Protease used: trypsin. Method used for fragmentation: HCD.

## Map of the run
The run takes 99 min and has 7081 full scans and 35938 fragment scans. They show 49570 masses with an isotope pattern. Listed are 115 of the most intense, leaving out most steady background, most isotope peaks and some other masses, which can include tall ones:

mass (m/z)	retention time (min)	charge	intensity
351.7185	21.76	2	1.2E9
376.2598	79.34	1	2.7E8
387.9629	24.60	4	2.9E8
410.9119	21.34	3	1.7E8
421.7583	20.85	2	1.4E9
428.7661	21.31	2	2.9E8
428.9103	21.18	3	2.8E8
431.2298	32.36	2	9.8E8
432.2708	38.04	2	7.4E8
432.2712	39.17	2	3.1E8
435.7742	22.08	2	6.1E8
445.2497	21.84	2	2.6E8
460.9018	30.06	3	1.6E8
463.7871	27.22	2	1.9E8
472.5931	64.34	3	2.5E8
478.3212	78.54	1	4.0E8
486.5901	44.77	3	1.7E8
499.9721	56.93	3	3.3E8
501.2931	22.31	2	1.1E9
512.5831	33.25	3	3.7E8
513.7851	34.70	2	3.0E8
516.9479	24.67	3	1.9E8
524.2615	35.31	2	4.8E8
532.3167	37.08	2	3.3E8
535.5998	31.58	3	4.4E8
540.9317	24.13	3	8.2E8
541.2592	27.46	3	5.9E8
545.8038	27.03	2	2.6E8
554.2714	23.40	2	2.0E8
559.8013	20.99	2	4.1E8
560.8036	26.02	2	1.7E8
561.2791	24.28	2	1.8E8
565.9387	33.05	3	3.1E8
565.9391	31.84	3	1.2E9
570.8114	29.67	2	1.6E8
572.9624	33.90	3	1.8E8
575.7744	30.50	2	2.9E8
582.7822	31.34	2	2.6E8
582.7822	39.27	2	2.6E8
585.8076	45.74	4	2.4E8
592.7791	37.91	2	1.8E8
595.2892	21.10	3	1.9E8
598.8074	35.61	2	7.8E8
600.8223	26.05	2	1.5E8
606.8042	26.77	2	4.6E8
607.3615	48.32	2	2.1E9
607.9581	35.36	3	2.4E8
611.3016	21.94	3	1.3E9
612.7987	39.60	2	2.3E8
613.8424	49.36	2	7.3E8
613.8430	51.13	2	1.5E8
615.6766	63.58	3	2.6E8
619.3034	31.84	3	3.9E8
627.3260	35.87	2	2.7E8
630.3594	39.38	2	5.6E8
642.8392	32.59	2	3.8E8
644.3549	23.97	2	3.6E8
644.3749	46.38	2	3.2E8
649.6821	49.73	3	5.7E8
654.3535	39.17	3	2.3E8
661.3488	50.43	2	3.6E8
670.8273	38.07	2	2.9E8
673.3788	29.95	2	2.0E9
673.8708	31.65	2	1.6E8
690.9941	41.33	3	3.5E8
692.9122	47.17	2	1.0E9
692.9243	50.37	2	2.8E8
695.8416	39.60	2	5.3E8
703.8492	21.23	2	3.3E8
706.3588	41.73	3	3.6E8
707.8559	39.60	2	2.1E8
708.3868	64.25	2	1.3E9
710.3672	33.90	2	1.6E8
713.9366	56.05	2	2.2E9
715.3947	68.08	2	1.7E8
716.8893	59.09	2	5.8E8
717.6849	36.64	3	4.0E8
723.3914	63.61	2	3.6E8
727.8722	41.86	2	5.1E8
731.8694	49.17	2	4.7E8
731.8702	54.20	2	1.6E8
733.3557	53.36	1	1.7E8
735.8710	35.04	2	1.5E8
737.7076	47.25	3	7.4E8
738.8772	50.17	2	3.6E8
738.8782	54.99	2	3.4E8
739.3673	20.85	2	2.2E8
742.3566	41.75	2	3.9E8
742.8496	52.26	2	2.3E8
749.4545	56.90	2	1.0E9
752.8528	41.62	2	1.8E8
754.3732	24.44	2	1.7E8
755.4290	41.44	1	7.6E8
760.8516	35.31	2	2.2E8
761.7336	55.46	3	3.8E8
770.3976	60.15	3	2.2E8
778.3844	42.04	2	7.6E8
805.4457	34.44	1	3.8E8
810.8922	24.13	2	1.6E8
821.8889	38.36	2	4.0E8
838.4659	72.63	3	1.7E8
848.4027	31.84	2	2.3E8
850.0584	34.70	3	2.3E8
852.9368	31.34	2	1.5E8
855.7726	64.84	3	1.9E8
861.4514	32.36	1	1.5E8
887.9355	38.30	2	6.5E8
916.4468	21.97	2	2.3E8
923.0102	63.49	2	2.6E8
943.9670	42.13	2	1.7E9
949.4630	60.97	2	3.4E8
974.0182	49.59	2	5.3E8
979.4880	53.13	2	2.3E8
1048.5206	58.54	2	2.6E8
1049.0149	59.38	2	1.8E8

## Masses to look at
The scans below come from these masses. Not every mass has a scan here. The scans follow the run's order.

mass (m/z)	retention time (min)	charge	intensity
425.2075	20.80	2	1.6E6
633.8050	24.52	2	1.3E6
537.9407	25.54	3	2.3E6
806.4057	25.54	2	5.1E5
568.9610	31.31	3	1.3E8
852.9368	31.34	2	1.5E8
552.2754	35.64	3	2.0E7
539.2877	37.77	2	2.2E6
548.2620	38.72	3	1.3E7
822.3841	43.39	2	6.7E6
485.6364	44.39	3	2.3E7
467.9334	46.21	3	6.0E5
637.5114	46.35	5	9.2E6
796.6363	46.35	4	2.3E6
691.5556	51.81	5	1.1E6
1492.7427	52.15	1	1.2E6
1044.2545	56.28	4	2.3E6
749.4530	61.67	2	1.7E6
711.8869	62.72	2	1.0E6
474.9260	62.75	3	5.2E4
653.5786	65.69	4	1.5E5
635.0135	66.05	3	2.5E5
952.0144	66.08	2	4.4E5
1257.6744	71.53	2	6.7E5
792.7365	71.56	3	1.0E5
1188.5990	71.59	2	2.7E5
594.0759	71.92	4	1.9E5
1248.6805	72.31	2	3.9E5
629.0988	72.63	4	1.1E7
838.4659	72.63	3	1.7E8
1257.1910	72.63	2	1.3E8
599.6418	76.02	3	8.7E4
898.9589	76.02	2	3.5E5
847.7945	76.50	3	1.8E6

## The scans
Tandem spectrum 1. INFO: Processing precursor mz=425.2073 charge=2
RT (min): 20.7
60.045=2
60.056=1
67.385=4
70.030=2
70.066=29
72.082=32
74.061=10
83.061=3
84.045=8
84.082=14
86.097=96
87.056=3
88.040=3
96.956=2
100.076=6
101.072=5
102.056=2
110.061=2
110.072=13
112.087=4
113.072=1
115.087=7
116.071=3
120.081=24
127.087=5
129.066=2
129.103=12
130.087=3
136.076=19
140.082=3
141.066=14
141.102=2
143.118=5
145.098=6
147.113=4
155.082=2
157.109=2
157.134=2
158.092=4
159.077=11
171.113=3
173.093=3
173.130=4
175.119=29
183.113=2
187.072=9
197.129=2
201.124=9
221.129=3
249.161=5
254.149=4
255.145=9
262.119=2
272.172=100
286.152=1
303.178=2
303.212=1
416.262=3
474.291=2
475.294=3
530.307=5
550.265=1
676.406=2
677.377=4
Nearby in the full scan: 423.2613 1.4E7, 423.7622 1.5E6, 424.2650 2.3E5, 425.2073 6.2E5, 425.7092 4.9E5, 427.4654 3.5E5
Peak annotations:
272.172,y2
86.097,immonium L/I
175.119,y1
70.066,immonium P
136.076,immonium Y
159.077,a2
255.145,y2-NH3
187.072,b2
112.087,immonium R-NH3
158.092,y1-NH3
88.040,immonium D
157.109,y1-H2O
550.265,y4
Suggested sequence: ADLYN(+0.98)PR (95%)

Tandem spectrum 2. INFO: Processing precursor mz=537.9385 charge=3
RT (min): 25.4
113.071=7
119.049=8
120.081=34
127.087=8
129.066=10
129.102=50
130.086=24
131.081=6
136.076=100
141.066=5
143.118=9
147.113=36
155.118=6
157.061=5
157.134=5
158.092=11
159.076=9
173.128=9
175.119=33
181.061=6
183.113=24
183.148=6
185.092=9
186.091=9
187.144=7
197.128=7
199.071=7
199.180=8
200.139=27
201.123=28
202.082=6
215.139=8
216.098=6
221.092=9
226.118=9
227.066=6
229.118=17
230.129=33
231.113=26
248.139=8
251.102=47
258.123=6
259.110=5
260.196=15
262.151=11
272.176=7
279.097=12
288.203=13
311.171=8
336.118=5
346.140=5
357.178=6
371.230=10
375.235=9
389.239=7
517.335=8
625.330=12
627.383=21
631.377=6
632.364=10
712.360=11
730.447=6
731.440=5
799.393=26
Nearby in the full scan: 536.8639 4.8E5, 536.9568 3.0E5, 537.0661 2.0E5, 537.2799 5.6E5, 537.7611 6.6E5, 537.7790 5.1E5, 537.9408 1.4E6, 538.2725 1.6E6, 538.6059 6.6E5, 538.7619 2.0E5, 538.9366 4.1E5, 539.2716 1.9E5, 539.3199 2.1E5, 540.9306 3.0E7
Peak annotations:
136.076,immonium Y
129.102,y1-H2O
147.113,y1
201.123,a2
130.086,y1-NH3
229.118,b2
260.196,y2
371.230,y3-H2O
517.335,y4
389.239,y3
631.377,y5
730.447,y6
336.118,internal DYG
Suggested sequence: IDYGTNSMVNKEIK (99%)
Probably co-isolated: QFSSSYLSR (2+), giving y1 175.119, y2 262.151, y3 375.235, y5 625.330, y6 712.360, y7 799.393

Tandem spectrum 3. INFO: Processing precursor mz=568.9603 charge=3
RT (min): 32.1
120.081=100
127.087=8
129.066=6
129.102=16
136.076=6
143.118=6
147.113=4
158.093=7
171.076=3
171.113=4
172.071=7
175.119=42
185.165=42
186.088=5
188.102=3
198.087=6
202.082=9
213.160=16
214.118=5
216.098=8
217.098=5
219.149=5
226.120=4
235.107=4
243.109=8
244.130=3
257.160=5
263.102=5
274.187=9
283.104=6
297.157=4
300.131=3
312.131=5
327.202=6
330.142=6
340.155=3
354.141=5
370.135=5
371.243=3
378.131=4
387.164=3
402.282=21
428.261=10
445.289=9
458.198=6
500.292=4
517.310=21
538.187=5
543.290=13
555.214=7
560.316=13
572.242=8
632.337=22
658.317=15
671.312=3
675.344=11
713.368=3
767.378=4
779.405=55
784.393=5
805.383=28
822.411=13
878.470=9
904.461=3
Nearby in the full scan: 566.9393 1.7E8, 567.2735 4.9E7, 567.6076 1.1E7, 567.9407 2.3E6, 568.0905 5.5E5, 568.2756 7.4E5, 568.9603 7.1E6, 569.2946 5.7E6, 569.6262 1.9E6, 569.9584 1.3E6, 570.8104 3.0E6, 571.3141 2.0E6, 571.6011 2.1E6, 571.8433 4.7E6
Peak annotations:
120.081,immonium F
185.165,a2
175.119,y1
805.383,y6-NH3
213.160,b2
658.317,y5-NH3
822.411,y6
543.290,y4-NH3
560.316,y4
675.344,y5
428.261,y3-NH3
202.082,internal NS
445.289,y3
274.187,y2
243.109,internal GNA
216.098,internal SQ
158.093,y1-NH3
172.071,internal GN
198.087,internal SQ-H2O
143.118,internal AV-CO
330.142,internal NSQ
327.202,b3
257.160,y2-NH3
312.131,internal NSQ-H2O
263.102,internal FD
784.393,b8
214.118,internal VN
186.088,internal QG
378.131,internal FDD
235.107,internal FD-CO
171.113,internal AV
767.378,b8-NH3
188.102,internal SQ-CO
387.164,internal NSQG
904.461,y7-NH3
300.131,internal QGN
Suggested sequence: IVNSQGNAVFDDK(+43.01)VR (90%)

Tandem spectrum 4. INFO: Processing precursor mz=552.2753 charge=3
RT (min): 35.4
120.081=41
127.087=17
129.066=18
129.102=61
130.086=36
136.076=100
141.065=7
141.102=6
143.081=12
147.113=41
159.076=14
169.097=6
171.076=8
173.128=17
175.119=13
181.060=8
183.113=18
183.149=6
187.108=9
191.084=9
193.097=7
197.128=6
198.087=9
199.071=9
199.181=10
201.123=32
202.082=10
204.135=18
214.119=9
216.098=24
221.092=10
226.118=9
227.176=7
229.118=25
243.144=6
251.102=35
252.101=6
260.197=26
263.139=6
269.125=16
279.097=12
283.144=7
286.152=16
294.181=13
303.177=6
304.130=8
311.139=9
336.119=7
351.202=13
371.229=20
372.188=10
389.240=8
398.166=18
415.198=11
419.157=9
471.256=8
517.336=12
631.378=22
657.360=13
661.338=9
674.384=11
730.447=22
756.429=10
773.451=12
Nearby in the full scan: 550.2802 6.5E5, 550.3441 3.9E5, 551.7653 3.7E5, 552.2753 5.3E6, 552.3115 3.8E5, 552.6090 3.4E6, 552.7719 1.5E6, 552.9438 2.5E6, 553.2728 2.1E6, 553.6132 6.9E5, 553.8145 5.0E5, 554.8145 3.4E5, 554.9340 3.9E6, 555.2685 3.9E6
Peak annotations:
136.076,immonium Y
129.102,y1-H2O
147.113,y1
130.086,y1-NH3
201.123,a2
260.197,y2
229.118,b2
371.229,y3-H2O
657.360,y5-NH3
773.451,y6
674.384,y5
756.429,y6-NH3
389.240,y3
336.119,internal DYG
Suggested sequence: IDYGTNSMVNK(+43.01)EIK (35%); alternatively another sequence or form (65%)

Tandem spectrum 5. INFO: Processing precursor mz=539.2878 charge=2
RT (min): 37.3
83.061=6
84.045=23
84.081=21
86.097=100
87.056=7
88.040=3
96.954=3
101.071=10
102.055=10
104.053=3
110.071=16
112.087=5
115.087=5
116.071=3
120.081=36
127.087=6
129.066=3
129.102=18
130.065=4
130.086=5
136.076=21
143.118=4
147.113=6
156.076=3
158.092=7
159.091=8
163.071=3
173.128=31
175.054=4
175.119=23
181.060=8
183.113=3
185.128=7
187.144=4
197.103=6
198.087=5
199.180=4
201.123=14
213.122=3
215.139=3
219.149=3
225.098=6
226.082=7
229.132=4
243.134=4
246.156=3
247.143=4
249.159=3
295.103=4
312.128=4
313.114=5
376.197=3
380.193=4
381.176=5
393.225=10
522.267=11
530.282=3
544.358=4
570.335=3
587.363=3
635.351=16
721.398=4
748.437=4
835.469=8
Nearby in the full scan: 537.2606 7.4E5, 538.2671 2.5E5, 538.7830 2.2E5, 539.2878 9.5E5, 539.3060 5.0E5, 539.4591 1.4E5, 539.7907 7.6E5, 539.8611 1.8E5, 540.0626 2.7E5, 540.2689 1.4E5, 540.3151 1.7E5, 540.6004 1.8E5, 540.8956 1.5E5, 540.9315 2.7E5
Peak annotations:
86.097,immonium L/I
120.081,immonium F
173.128,internal SL-CO
175.119,y1
84.045,immonium E-H2O
635.351,y5
201.123,internal SL
522.267,y4
101.071,a1
393.225,y3
102.055,immonium E
835.469,y7
87.056,immonium N
226.082,b2-NH3
158.092,y1-NH3
225.098,b2-H2O
112.087,immonium R-NH3
313.114,b3-NH3
243.134,internal LE
229.132,y2-NH3
748.437,y6
312.128,b3-H2O
376.197,y3-NH3
215.139,internal LE-CO
530.282,parent-H2O^2
183.113,internal SL-H2O
246.156,y2
Suggested sequence: QNSLLEFAR (99%)

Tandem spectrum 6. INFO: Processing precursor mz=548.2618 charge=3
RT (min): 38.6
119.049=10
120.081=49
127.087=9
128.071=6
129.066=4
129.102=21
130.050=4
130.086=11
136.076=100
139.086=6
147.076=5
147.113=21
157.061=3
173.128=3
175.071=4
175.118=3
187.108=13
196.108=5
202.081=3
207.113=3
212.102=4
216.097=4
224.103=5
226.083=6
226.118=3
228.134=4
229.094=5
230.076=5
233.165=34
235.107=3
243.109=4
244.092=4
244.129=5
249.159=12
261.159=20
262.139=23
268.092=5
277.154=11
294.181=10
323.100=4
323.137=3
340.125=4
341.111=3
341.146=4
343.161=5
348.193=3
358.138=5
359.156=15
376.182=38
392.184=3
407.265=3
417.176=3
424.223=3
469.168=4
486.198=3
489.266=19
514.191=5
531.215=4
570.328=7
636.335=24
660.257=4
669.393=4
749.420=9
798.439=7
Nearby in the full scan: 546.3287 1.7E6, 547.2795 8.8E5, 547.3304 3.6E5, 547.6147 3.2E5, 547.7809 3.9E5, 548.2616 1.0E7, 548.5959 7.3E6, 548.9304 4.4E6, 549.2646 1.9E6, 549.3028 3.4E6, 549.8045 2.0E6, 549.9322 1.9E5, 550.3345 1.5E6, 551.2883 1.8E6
Peak annotations:
136.076,immonium Y
120.081,immonium F
376.182,y3
233.165,internal LF-CO
636.335,y5
262.139,y2
147.113,y1
129.102,y1-H2O
261.159,internal LF
489.266,y4
359.156,y3-NH3
249.159,internal YL-CO
130.086,y1-NH3
277.154,internal YL
749.420,y6
226.083,internal NE-H2O
147.076,a2
244.129,y2-H2O
358.138,internal NNE
229.094,internal NN
343.161,internal IND
230.076,internal ND
514.191,b5-NH3
340.125,internal NNE-H2O
216.097,internal SQ
531.215,b5
175.071,b2
228.134,internal IN
244.092,internal NE
660.257,b6
243.109,internal QN
207.113,internal AY-CO
424.223,internal YLF
235.107,internal AY
202.081,internal ND-CO
417.176,b4
348.193,internal AYL
157.061,b2-H2O
Suggested sequence: SSQNNEAYLFINDK (99%)

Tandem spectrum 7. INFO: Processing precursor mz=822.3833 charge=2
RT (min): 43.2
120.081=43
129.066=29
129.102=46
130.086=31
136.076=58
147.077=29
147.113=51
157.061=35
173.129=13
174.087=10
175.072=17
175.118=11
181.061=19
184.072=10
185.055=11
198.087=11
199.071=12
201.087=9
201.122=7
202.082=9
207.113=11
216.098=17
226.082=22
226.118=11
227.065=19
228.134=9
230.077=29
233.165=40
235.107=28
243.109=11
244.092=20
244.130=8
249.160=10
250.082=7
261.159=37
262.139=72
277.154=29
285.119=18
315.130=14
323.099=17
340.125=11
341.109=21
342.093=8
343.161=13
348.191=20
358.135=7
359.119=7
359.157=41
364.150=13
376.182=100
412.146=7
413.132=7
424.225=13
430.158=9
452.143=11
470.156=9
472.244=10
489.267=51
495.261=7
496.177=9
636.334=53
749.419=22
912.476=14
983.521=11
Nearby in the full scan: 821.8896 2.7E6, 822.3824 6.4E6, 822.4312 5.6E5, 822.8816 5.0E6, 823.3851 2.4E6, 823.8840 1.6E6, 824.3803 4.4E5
Relative to scan 6, the neutral mass is about 0.99 Da heavier. Recurring here: scan 6's b2, y1, y2, y3, y4, y5 and y6.
Peak annotations:
376.182,y3
262.139,y2
136.076,immonium Y
636.334,y5
147.113,y1
489.267,y4
129.102,y1-H2O
120.081,immonium F
359.157,y3-NH3
233.165,internal LF-CO
261.159,internal LF
157.061,b2-H2O
130.086,y1-NH3
230.077,internal N(+0.98)N
277.154,internal YL
147.077,a2
235.107,internal AY
749.419,y6
341.109,internal N(+0.98)NE-H2O
348.191,internal AYL
244.092,internal QN(+0.98)
285.119,b3-H2O
216.098,internal SQ
175.072,b2
912.476,y7
315.130,internal NEA
364.150,internal EAY
343.161,internal IND
424.225,internal YLF
983.521,y8
198.087,internal SQ-H2O
207.113,internal AY-CO
249.160,internal YL-CO
472.244,y4-NH3
228.134,internal IN
201.087,internal EA
202.082,internal N(+0.98)N-CO
430.158,internal N(+0.98)NEA
244.130,y2-H2O
495.261,internal AYLF
358.135,internal QN(+0.98)N
359.119,internal N(+0.98)NE
Suggested sequence: SSQN(+0.98)NEAYLFINDK (60%); alternatively SSQNN(+0.98)EAYLFINDK (35%)
Localization is not certain.

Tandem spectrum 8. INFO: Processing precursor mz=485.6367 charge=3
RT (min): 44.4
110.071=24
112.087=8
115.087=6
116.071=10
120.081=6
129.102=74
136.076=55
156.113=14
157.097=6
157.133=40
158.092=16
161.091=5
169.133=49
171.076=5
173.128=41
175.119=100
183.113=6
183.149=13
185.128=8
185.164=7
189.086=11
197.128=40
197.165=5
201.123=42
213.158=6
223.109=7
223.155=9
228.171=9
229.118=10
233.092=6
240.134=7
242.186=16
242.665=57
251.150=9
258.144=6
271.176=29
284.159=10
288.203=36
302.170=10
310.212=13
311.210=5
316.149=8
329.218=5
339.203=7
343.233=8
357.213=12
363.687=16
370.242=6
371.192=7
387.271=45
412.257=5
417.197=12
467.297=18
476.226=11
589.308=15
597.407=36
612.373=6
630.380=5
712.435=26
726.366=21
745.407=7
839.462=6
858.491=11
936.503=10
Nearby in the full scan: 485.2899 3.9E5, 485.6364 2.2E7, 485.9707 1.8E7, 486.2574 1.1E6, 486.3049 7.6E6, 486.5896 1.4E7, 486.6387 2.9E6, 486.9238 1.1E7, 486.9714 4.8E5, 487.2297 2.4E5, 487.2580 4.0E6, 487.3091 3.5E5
Peak annotations:
175.119,y1
242.665,y4^2
387.271,y3
288.203,y2
597.407,y5
271.176,y2-NH3
712.435,y6
467.297,y4-NH3
242.186,b2
158.092,y1-NH3
310.212,internal LPV
417.197,internal TSLD
858.491,b8
284.159,internal TVT-H2O
302.170,internal TVT
112.087,immonium R-NH3
316.149,internal SLD
343.233,b3
370.242,y3-NH3
612.373,b6-H2O
630.380,b6
329.218,internal KTV
Suggested sequence: IKTVTSLDLPVLR (98%)
Probably co-isolated: ALYSSPIHIWDR (3+), giving b2 185.128, y3 476.226, y4 589.308, y5 726.366, y7 936.503

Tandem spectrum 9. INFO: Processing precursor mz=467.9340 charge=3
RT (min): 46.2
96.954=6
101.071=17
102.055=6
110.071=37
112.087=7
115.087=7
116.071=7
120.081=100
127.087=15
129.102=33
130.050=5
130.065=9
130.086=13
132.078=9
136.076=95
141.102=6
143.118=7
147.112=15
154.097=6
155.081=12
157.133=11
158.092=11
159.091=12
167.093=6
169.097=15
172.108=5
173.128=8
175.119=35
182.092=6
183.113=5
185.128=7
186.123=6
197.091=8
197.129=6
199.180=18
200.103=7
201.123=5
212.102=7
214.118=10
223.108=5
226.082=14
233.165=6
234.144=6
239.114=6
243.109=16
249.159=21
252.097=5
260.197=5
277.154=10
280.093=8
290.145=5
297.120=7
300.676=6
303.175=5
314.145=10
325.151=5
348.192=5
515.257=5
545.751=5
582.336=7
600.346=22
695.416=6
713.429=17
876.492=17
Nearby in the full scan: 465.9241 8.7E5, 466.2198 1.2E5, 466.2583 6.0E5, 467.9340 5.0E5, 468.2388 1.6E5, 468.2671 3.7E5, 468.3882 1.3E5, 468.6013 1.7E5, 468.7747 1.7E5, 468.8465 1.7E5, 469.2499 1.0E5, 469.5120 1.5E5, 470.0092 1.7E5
Peak annotations:
136.076,immonium Y
175.119,y1
600.346,y6
876.492,y8
101.071,immonium Q
713.429,y7
158.092,y1-NH3
214.118,b2
314.145,internal NQA
197.091,b2-NH3
212.102,internal T(-18.01)GA
112.087,immonium R-NH3
582.336,y6-H2O
186.123,a2
695.416,y7-H2O
300.676,y6^2
303.175,y3
348.192,internal AIY
325.151,b3-NH3
Suggested sequence: VNQAIYLLTT(-18.01)GAR (45%); alternatively VNQAIYLLT(-18.01)TGAR (45%)
Localization is not certain.

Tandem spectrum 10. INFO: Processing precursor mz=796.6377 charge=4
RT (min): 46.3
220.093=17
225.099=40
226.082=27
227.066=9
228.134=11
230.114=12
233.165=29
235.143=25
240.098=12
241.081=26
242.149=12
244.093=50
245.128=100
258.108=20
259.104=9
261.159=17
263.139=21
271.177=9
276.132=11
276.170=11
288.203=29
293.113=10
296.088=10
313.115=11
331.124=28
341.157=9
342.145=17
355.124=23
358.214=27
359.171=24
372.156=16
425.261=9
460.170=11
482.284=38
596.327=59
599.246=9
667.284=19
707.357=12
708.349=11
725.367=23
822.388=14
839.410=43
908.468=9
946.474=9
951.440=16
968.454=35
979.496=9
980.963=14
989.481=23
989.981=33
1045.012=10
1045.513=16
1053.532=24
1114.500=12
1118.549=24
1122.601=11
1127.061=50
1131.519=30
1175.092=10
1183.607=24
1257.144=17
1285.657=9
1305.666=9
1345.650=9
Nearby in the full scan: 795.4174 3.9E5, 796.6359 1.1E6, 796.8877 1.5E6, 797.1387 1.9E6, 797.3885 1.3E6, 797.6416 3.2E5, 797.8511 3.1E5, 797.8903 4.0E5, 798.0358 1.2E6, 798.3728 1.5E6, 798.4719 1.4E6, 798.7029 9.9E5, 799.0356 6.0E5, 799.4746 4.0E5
Peak annotations:
245.128,internal PF
596.327,y5
244.093,internal DQ
1127.061,y18^2
839.410,y7
482.284,y4
968.454,y8
989.981,y16^2 iso1
1131.519,y9
233.165,internal FI-CO
288.203,y2
331.124,b3
358.214,internal PFI
1183.607,y19^2
1053.532,y17^2
1118.549,y18-NH3^2
359.171,internal NPF
725.367,y6
989.481,y16^2
258.108,internal QE
261.159,internal FI
1257.144,y20^2
1045.513,y17-NH3^2 iso1
822.388,y7-NH3
980.963,y16-NH3^2
240.098,internal QE-H2O
707.357,y6-H2O
230.114,internal QT
1114.500,y9-NH3
276.132,internal FQ
460.170,b4
313.115,b3-H2O
276.170,internal FK
708.349,y6-NH3
293.113,internal YE
1045.012,y17-NH3^2
1175.092,y19-NH3^2
1305.666,y21^2
1345.650,y11
271.177,y2-NH3
425.261,y3
Suggested sequence: SDQENPFIFKSNRFQTLYENENGHIR (99%)

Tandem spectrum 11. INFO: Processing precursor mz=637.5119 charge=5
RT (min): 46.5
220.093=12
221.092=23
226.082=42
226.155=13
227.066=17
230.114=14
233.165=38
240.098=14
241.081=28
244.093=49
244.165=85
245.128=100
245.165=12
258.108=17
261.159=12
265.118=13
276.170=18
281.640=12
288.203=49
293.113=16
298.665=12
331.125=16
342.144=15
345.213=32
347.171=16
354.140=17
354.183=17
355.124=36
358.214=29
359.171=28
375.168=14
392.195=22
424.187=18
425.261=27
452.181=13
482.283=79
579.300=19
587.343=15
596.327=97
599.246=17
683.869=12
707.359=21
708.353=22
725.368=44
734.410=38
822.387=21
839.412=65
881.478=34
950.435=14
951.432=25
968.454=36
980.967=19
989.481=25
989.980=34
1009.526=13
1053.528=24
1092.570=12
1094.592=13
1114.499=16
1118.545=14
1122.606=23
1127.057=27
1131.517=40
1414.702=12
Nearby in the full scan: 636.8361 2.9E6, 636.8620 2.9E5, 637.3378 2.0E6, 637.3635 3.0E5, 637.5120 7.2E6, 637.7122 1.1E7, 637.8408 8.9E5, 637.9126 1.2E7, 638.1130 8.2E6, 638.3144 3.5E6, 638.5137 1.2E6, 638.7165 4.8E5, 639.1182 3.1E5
Same neutral mass as scan 10, at another charge and at about the same time. Recurring here: scan 10's y5, y6, y7, y8, y9, y16^2, y17^2 and y18^2.
Peak annotations:
245.128,internal PF
596.327,y5
482.283,y4
839.412,y7
288.203,y2
244.093,internal DQ
725.368,y6
1131.517,y9
233.165,internal FI-CO
968.454,y8
989.980,y16^2 iso1
358.214,internal PFI
359.171,internal NPF
425.261,y3
1127.057,y18^2
989.481,y16^2
951.432,y8-NH3
1053.528,y17^2
707.359,y6-H2O
822.387,y7-NH3
980.967,y16-NH3^2
579.300,y5-NH3
276.170,internal FK
258.108,internal QE
354.183,y6-H2O^2
293.113,internal YE
1114.499,y9-NH3
331.125,b3
1118.545,y18-NH3^2
230.114,internal QT
240.098,internal QE-H2O
950.435,y8-H2O
265.118,internal YE-CO
261.159,internal FI
298.665,y5^2
Suggested sequence: SDQENPFIFKSNRFQTLYENENGHIR (90%)

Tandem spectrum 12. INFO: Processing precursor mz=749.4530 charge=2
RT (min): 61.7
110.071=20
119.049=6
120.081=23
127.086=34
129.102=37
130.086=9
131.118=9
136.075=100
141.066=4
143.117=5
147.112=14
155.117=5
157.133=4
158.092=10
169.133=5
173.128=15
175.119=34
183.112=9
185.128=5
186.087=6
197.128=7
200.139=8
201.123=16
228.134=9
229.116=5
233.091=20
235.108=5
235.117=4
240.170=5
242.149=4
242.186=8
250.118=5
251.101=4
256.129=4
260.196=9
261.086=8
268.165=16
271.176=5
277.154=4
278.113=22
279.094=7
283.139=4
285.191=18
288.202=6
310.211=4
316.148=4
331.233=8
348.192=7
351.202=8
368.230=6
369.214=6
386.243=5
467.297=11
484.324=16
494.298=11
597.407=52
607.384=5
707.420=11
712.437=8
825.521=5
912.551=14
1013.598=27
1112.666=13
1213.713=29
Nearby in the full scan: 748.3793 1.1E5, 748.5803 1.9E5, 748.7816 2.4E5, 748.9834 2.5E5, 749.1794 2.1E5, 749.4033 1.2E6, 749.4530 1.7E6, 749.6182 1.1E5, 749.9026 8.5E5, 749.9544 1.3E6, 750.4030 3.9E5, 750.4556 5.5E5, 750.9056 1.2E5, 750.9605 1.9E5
Peak annotations:
597.407,y5
175.119,y1
1213.713,y11
1013.598,y9
285.191,b2
268.165,b2-NH3
484.324,y4
912.551,y8
1112.666,y10
467.297,b4-H2O
158.092,y1-NH3
712.437,y6
288.202,y2
369.214,b3-NH3
368.230,b3-H2O
825.521,y7
271.176,y2-NH3
386.243,b3
316.148,internal SLD
310.211,internal LPV
Suggested sequence: IK(+43.01)TVTSLDLPVLR (45%); alternatively (+43.01)-IKTVTSLDLPVLR (40%)
Localization is not certain.

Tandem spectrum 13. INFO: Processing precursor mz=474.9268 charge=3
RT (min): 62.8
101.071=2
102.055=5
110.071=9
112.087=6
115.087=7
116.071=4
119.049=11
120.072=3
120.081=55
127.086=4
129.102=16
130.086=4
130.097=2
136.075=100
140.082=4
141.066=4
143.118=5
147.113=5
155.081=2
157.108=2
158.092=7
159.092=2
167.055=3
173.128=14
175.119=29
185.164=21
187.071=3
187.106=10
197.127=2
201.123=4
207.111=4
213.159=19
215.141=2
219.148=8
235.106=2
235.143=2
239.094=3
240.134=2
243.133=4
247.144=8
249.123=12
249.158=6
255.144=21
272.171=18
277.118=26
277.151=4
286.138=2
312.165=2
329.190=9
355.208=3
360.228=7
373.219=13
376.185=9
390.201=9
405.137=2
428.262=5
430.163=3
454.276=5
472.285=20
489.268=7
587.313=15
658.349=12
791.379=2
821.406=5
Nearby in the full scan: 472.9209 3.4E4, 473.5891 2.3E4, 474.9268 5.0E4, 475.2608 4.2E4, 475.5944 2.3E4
Peak annotations:
136.075,immonium Y
120.081,immonium F
175.119,y1
277.118,internal FE
255.144,y2-NH3
185.164,a2
472.285,y4
213.159,b2
272.171,y2
587.313,y5
173.128,internal VT-CO
373.219,y3
658.349,y6
249.123,internal FE-CO
376.185,internal VFE
390.201,internal FEL
219.148,internal VF-CO
247.144,internal VF
489.268,b4
158.092,y1-NH3
360.228,b3
249.158,internal LY-CO
112.087,immonium R-NH3
102.055,immonium E
454.276,y4-H2O
821.406,y7
243.133,internal EL
201.123,internal VT
207.111,internal YA-CO
277.151,internal LY
187.071,internal AD
355.208,y3-H2O
235.106,internal YA
286.138,internal ADV
157.108,y1-H2O
Suggested sequence: IVFELYADVTPR (99%)

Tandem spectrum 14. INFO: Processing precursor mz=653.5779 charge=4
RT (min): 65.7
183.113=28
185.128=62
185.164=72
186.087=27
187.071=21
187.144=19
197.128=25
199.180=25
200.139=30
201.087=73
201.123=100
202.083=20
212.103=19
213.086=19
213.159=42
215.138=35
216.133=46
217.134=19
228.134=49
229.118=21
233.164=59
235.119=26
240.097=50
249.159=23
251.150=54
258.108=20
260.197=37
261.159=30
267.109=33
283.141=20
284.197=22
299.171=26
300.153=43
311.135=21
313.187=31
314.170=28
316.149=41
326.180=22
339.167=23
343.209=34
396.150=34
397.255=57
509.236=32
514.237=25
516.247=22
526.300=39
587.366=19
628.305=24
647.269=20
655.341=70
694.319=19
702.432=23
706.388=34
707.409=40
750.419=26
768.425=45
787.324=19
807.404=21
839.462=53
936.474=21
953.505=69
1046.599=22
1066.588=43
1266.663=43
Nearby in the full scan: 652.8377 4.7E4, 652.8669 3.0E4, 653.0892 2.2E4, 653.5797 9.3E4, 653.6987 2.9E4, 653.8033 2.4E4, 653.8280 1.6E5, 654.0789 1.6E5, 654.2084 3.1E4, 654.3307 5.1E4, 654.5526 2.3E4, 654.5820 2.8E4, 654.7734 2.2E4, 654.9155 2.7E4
Peak annotations:
201.087,b4-NH3^2
655.341,y5
953.505,y8
397.255,y3
839.462,y7
216.133,b2
768.425,y6
300.153,internal VAE
1266.663,y11
1066.588,y9
526.300,y4
260.197,y2
396.150,internal EEH
509.236,internal LEEH
313.187,internal QAL
314.170,internal AEL
750.419,y6-H2O
299.171,internal LNA
284.197,internal ALV
936.474,y8-NH3
647.269,b6
258.108,b5-NH3^2
787.324,b8-H2O
Suggested sequence: SKDSNDGTEQALVAELNALEEHLK (90%)

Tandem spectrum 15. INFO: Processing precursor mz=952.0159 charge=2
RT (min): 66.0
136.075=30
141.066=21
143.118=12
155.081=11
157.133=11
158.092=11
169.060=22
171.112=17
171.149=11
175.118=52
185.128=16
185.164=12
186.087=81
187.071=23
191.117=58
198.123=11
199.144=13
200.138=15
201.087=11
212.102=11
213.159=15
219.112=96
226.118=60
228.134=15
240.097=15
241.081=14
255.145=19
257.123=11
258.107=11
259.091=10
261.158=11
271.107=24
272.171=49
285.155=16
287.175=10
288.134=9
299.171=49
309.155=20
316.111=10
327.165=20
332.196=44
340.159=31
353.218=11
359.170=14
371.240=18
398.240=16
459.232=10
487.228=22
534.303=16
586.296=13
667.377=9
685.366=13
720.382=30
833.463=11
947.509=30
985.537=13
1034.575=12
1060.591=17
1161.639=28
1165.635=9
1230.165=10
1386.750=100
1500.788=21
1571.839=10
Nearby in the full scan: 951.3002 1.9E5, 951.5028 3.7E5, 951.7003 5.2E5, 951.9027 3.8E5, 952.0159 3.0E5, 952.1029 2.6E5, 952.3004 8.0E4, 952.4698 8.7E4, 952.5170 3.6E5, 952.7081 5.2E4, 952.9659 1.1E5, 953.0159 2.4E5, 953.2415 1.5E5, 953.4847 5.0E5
Peak annotations:
1386.750,y11
219.112,b2
186.087,internal AN
226.118,internal PQ
191.117,a2
175.118,y1
299.171,internal LAN
272.171,y2
332.196,b3
340.159,internal NPQ
136.075,immonium Y
947.509,y7
720.382,y5
1161.639,y9
1500.788,y12
327.165,internal PQT
309.155,internal PQT-H2O
255.145,y2-NH3
371.240,y3
1060.591,y8
185.128,internal LA
534.303,y4
200.138,internal IN-CO
228.134,internal IN
685.366,y11-NH3^2
261.158,internal FL
157.133,internal LA-CO
158.092,y1-NH3
212.102,internal NP
198.123,internal PQ-CO
833.463,y6
1571.839,y13
667.377,internal PQTINI
1165.635,b11-H2O
Suggested sequence: AFLANPQTINIWYVPR (99%)

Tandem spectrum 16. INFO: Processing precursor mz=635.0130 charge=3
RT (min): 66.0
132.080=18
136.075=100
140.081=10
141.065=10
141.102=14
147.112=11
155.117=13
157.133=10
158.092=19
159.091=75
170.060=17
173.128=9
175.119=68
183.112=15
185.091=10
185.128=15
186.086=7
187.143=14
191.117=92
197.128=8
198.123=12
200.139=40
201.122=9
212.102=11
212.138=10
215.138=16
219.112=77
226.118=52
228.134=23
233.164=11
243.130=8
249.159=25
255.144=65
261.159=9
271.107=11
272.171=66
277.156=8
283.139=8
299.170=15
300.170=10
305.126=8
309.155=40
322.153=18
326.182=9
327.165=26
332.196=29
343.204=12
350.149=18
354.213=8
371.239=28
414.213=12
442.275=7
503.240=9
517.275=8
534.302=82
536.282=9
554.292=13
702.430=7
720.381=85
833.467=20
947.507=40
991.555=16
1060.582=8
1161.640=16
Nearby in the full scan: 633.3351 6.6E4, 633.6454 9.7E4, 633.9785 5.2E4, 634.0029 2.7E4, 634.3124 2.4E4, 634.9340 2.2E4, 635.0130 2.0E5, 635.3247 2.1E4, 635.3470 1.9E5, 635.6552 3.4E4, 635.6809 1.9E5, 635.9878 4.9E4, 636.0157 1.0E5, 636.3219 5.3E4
The same neutral mass as scan 15, at another charge and at about the same time. The peaks in common include scan 15's y2, y3, y4, y5, y6, y7, y8 and y9.
Peak annotations:
136.075,immonium Y
191.117,a2
720.381,y5
534.302,y4
219.112,b2
159.091,immonium W
175.119,y1
272.171,y2
255.144,y2-NH3
226.118,internal PQ
947.507,y7
200.139,internal IN-CO
309.155,internal PQT-H2O
332.196,b3
371.239,y3
327.165,internal PQT
228.134,internal IN
833.467,y6
158.092,y1-NH3
350.149,internal WY
322.153,internal WY-CO
1161.640,y9
215.138,internal TI
299.170,internal LAN
185.128,internal LA
187.143,internal TI-CO
554.292,internal PQTIN
198.123,internal PQ-CO
414.213,internal NIW
212.102,internal NP
233.164,internal FL-CO
300.170,internal IW
157.133,internal LA-CO
261.159,internal FL
1060.582,y8
354.213,y3-NH3
197.128,internal VP
283.139,internal ANP
517.275,b5
186.086,internal AN
Suggested sequence: AFLANPQTINIWYVPR (99%)

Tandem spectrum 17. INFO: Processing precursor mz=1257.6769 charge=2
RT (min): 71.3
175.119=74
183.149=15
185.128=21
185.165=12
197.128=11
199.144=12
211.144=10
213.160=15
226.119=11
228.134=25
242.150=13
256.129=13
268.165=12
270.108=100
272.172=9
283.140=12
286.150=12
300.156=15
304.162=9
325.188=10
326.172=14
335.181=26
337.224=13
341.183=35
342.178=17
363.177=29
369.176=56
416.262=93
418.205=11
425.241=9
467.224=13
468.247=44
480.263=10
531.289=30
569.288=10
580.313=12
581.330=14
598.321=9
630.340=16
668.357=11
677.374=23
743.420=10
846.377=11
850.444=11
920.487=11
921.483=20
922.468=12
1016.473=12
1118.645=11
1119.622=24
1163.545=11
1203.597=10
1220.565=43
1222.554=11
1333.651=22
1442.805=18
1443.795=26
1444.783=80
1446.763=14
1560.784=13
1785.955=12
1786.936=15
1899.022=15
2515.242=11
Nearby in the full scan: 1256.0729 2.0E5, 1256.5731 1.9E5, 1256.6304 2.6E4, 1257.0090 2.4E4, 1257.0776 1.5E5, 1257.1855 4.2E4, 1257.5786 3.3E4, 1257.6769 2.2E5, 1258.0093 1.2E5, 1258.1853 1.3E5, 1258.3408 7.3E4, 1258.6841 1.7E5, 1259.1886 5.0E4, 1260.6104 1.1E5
Peak annotations:
416.262,y3
1444.783,y13
175.119,y1
531.289,y4
1119.622,y10
185.128,b2
921.483,y8
342.178,internal INN
1899.022,y17
326.172,internal PLD
242.150,b3
286.150,y2-NH3
1785.955,y16
850.444,y7
325.188,b4-H2O
425.241,internal PLDV
598.321,b7-H2O
Suggested sequence: LAGTSSVINNLPLDVVAATFN(+0.98)LQR (75%); alternatively LAGTSSVINNLPLDVVAATFNLQ(+0.98)R (10%)
Localization is not certain.

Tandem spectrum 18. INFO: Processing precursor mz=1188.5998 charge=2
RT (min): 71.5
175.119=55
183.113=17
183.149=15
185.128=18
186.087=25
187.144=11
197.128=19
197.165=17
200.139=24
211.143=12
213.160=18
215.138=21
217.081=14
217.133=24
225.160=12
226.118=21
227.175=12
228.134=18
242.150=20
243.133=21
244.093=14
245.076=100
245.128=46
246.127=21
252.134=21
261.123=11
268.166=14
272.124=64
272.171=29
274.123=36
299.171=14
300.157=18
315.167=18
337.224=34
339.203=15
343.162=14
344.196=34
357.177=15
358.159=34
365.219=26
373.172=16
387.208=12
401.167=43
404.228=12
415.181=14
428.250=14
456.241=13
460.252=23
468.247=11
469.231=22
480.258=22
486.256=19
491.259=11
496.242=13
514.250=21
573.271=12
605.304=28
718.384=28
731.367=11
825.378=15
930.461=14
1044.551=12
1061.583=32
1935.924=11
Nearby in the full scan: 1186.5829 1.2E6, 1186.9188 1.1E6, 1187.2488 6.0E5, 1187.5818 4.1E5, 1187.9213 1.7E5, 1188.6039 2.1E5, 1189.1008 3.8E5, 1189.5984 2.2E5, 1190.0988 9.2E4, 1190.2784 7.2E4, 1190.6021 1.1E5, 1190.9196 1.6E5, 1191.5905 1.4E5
Peak annotations:
272.124,b3
401.167,b4
1061.583,y9
605.304,y5
718.384,y6
200.139,y2-H2O
514.250,b5
486.256,a5
373.172,a4
496.242,b5-H2O
387.208,y3-NH3
1044.551,y9-NH3
404.228,y3
491.259,y4
Suggested sequence: GVDEIIC(+57.02)ISVNDPFVLNSWAK (90%)

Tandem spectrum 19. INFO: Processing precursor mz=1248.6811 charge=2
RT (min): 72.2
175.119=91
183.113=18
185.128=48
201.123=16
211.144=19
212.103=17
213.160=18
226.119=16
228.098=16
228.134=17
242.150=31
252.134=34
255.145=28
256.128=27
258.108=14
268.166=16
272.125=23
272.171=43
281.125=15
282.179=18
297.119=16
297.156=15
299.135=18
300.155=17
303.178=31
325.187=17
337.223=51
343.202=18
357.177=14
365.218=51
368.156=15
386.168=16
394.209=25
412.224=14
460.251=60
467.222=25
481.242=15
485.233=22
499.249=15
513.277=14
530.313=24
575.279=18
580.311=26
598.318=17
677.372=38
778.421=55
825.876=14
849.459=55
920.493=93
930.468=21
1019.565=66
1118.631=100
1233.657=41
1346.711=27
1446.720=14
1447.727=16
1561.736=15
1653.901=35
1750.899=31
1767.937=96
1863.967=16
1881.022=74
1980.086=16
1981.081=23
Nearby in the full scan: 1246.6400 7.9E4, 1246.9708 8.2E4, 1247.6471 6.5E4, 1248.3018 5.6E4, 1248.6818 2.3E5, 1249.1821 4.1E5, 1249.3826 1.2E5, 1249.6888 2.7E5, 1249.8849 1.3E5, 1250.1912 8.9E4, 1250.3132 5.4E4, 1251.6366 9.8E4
Peak annotations:
1118.631,y10
1767.937,y16
920.493,y8
175.119,y1
1881.022,y17
1019.565,y9
849.459,y7
778.421,y6
185.128,b2
1233.657,y11
677.372,y5
1653.901,y15
303.178,y2
242.150,b3
1750.899,y16-NH3
1981.081,y18 iso1
211.144,internal LP
213.160,internal VI
325.187,b4-H2O
598.318,b7-H2O
228.134,internal IN
1980.086,y18
499.249,b6-H2O
513.277,y4-NH3
Suggested sequence: LAGTSSVINN(-17.03)LPLDVVAATFNLQR (65%); alternatively another sequence or form (35%)

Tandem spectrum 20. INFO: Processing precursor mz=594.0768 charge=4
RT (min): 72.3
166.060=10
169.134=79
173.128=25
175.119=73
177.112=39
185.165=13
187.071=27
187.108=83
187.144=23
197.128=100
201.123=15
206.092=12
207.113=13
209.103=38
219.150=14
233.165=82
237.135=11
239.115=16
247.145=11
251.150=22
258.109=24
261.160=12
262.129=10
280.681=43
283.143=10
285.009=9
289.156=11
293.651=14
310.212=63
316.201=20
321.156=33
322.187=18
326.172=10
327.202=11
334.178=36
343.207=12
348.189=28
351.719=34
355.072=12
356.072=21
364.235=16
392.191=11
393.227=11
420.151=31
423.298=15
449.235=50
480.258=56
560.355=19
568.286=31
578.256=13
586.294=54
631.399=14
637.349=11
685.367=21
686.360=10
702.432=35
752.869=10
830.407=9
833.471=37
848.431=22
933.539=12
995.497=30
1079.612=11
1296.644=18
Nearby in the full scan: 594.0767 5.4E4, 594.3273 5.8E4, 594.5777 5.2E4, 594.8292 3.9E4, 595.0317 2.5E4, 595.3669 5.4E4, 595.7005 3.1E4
Peak annotations:
187.108,b2
310.212,internal LPV
586.294,y6
449.235,y5
334.178,b3
568.286,y6-H2O
995.497,y9
348.189,y4
848.431,y8
685.367,y7
560.355,internal PVLLH
322.187,internal LHA
1296.644,y12
364.235,internal LLH
423.298,internal LPVL
631.399,internal PVLLHA
293.651,y6^2
393.227,internal LHAA
752.869,y14^2
830.407,y8-H2O
Suggested sequence: SVFLPVLLHAAMVFYVHTGSGK (90%)

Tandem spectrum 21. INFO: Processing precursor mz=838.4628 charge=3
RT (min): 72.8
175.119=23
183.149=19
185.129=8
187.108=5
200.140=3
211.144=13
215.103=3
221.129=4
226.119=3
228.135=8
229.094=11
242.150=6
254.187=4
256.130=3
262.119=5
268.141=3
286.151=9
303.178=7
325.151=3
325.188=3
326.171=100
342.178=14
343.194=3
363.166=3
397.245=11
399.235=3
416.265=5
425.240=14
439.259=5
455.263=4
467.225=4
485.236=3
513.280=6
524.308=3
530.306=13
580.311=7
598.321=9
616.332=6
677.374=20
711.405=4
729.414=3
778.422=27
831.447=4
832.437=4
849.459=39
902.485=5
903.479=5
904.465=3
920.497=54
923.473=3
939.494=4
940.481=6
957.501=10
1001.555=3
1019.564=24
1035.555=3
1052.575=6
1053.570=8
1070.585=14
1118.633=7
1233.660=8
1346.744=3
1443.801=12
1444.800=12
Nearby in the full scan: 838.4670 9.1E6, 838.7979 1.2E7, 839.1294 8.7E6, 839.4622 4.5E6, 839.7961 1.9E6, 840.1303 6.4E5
Peak annotations:
326.171,internal PLD
920.497,y8
849.459,y7
778.422,y6
1019.564,y9
175.119,y1
677.374,y5
183.149,internal LP-CO
425.240,internal PLDV
342.178,internal INN
1070.585,b11
211.144,internal LP
530.306,y4
1444.800,y13 iso1
1443.801,y13
229.094,internal NN
957.501,b10
286.151,y2-NH3
598.321,b7-H2O
228.135,internal IN
185.129,b2
1233.660,y11
303.178,y2
1118.633,y10
513.280,y4-NH3
940.481,b10-NH3
616.332,b7
1052.575,b11-H2O
242.150,b3
187.108,internal SV
902.485,y8-H2O
416.265,y3
262.119,internal FN
439.259,internal LPLD
711.405,b8-H2O
455.263,internal INNL
939.494,b10-H2O
832.437,y7-NH3
831.447,y7-H2O
200.140,internal IN-CO
215.103,internal DV
729.414,b8
363.166,internal TFN
325.188,b4-H2O
524.308,internal PLDVV
1001.555,y9-H2O
399.235,y3-NH3
1346.744,y12
Suggested sequence: LAGTSSVINNLPLDVVAATFNLQR (99%)

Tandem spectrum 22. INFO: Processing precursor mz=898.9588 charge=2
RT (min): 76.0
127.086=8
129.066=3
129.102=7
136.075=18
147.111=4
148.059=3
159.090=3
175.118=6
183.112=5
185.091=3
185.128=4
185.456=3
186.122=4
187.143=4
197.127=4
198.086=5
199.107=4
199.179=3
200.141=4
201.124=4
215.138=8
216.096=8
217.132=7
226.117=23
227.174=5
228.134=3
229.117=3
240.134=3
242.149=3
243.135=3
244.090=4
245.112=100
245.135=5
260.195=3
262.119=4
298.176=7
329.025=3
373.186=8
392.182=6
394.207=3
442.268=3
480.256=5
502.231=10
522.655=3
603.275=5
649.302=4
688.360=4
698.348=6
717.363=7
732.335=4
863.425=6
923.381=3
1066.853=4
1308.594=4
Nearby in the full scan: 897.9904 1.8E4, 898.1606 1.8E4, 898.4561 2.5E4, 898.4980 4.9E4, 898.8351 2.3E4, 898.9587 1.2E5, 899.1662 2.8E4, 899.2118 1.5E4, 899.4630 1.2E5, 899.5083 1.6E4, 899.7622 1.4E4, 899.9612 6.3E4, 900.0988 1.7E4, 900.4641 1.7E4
Peak annotations:
245.112,y2
502.231,internal PQFE
373.186,b3
217.132,a2
392.182,y3
863.425,b7
603.275,internal PQFET
732.335,b6-H2O
649.302,b5
148.059,y1
442.268,internal TLIN
Suggested sequence: FPQFETLINTLTFPE (85%); alternatively another sequence or form (15%)

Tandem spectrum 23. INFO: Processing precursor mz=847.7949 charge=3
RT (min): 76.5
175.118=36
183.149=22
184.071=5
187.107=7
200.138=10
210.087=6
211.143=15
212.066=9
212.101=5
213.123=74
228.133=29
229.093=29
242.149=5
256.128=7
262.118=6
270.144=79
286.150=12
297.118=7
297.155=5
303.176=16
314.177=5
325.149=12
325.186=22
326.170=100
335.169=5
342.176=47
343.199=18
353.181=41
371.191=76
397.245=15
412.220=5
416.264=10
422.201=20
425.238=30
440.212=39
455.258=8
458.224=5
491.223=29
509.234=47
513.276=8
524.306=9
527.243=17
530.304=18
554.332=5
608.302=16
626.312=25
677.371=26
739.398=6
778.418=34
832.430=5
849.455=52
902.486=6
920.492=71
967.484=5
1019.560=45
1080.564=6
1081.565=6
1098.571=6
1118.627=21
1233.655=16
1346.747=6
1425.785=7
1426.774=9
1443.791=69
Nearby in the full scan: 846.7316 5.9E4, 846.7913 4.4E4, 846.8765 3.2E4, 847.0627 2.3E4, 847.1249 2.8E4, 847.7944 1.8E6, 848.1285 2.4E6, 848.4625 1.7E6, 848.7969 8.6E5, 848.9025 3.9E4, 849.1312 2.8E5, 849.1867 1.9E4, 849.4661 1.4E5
Compared with scan 21, this peptide measures about 28.00 Da heavier. Shared peaks include scan 21's y6, y7, y8, y9, y10, y11, y12 and y13. Moved by the same mass: that scan's b2 to 213.123, b3 to 270.144, b11 to 1098.571.
Peak annotations:
326.170,internal PLD
270.144,b3
371.191,b4
213.123,b2
920.492,y8
1443.791,y13
849.455,y7
342.176,internal INN
1019.560,y9
353.181,b4-H2O
440.212,b5-H2O
175.118,y1
778.418,y6
425.238,internal PLDV
228.133,internal IN
229.093,internal NN
677.371,y5
626.312,b7-H2O
183.149,internal LP-CO
325.186,internal NLP
1118.627,y10
343.199,a4
530.304,y4
527.243,b6-H2O
303.176,y2
1233.655,y11
211.143,internal LP
286.150,y2-NH3
200.138,internal IN-CO
416.264,y3
524.306,internal PLDVV
1426.774,y13-NH3
455.258,internal INNL
513.276,y4-NH3
1425.785,y13-H2O
187.107,internal SV
902.486,y8-H2O
262.118,internal FN
1346.747,y12
739.398,b8-H2O
1098.571,b11
1081.565,b11-H2O iso1
1080.564,b11-H2O
967.484,b10-H2O
242.149,a3
832.430,y7-NH3
458.224,b5
Suggested sequence: (+27.99)-LAGTSSVINNLPLDVVAATFNLQR (90%)

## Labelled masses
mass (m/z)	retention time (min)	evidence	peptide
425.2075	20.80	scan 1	ADLYN(+0.98)PR
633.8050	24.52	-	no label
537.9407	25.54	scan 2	IDYGTNSMVNKEIK
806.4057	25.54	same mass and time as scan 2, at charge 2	IDYGTNSMVNKEIK
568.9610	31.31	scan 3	IVNSQGNAVFDDK(+43.01)VR
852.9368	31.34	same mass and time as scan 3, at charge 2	IVNSQGNAVFDDK(+43.01)VR
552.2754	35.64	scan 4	IDYGTNSMVNK(+43.01)EIK (only a guess)
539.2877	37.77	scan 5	QNSLLEFAR
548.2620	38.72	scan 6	SSQNNEAYLFINDK
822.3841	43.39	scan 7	SSQN(+0.98)NEAYLFINDK (site uncertain)
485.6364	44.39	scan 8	IKTVTSLDLPVLR
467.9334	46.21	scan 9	VNQAIYLLTT(-18.01)GAR (site uncertain)
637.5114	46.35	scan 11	SDQENPFIFKSNRFQTLYENENGHIR
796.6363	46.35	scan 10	SDQENPFIFKSNRFQTLYENENGHIR
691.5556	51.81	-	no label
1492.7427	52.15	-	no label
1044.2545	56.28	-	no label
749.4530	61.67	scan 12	IK(+43.01)TVTSLDLPVLR (site uncertain)
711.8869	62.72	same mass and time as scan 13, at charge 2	IVFELYADVTPR
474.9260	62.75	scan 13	IVFELYADVTPR
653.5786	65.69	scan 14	SKDSNDGTEQALVAELNALEEHLK
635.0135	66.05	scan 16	AFLANPQTINIWYVPR
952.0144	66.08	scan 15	AFLANPQTINIWYVPR
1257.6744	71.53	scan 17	LAGTSSVINNLPLDVVAATFN(+0.98)LQR (site uncertain)
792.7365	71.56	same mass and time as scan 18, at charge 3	GVDEIIC(+57.02)ISVNDPFVLNSWAK
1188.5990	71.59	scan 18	GVDEIIC(+57.02)ISVNDPFVLNSWAK
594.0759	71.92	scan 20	SVFLPVLLHAAMVFYVHTGSGK
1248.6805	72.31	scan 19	LAGTSSVINN(-17.03)LPLDVVAATFNLQR (uncertain)
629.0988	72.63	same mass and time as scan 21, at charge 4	LAGTSSVINNLPLDVVAATFNLQR
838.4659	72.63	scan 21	LAGTSSVINNLPLDVVAATFNLQR
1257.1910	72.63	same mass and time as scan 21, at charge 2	LAGTSSVINNLPLDVVAATFNLQR
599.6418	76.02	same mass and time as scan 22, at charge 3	FPQFETLINTLTFPE
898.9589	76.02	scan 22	FPQFETLINTLTFPE
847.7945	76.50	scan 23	(+27.99)-LAGTSSVINNLPLDVVAATFNLQR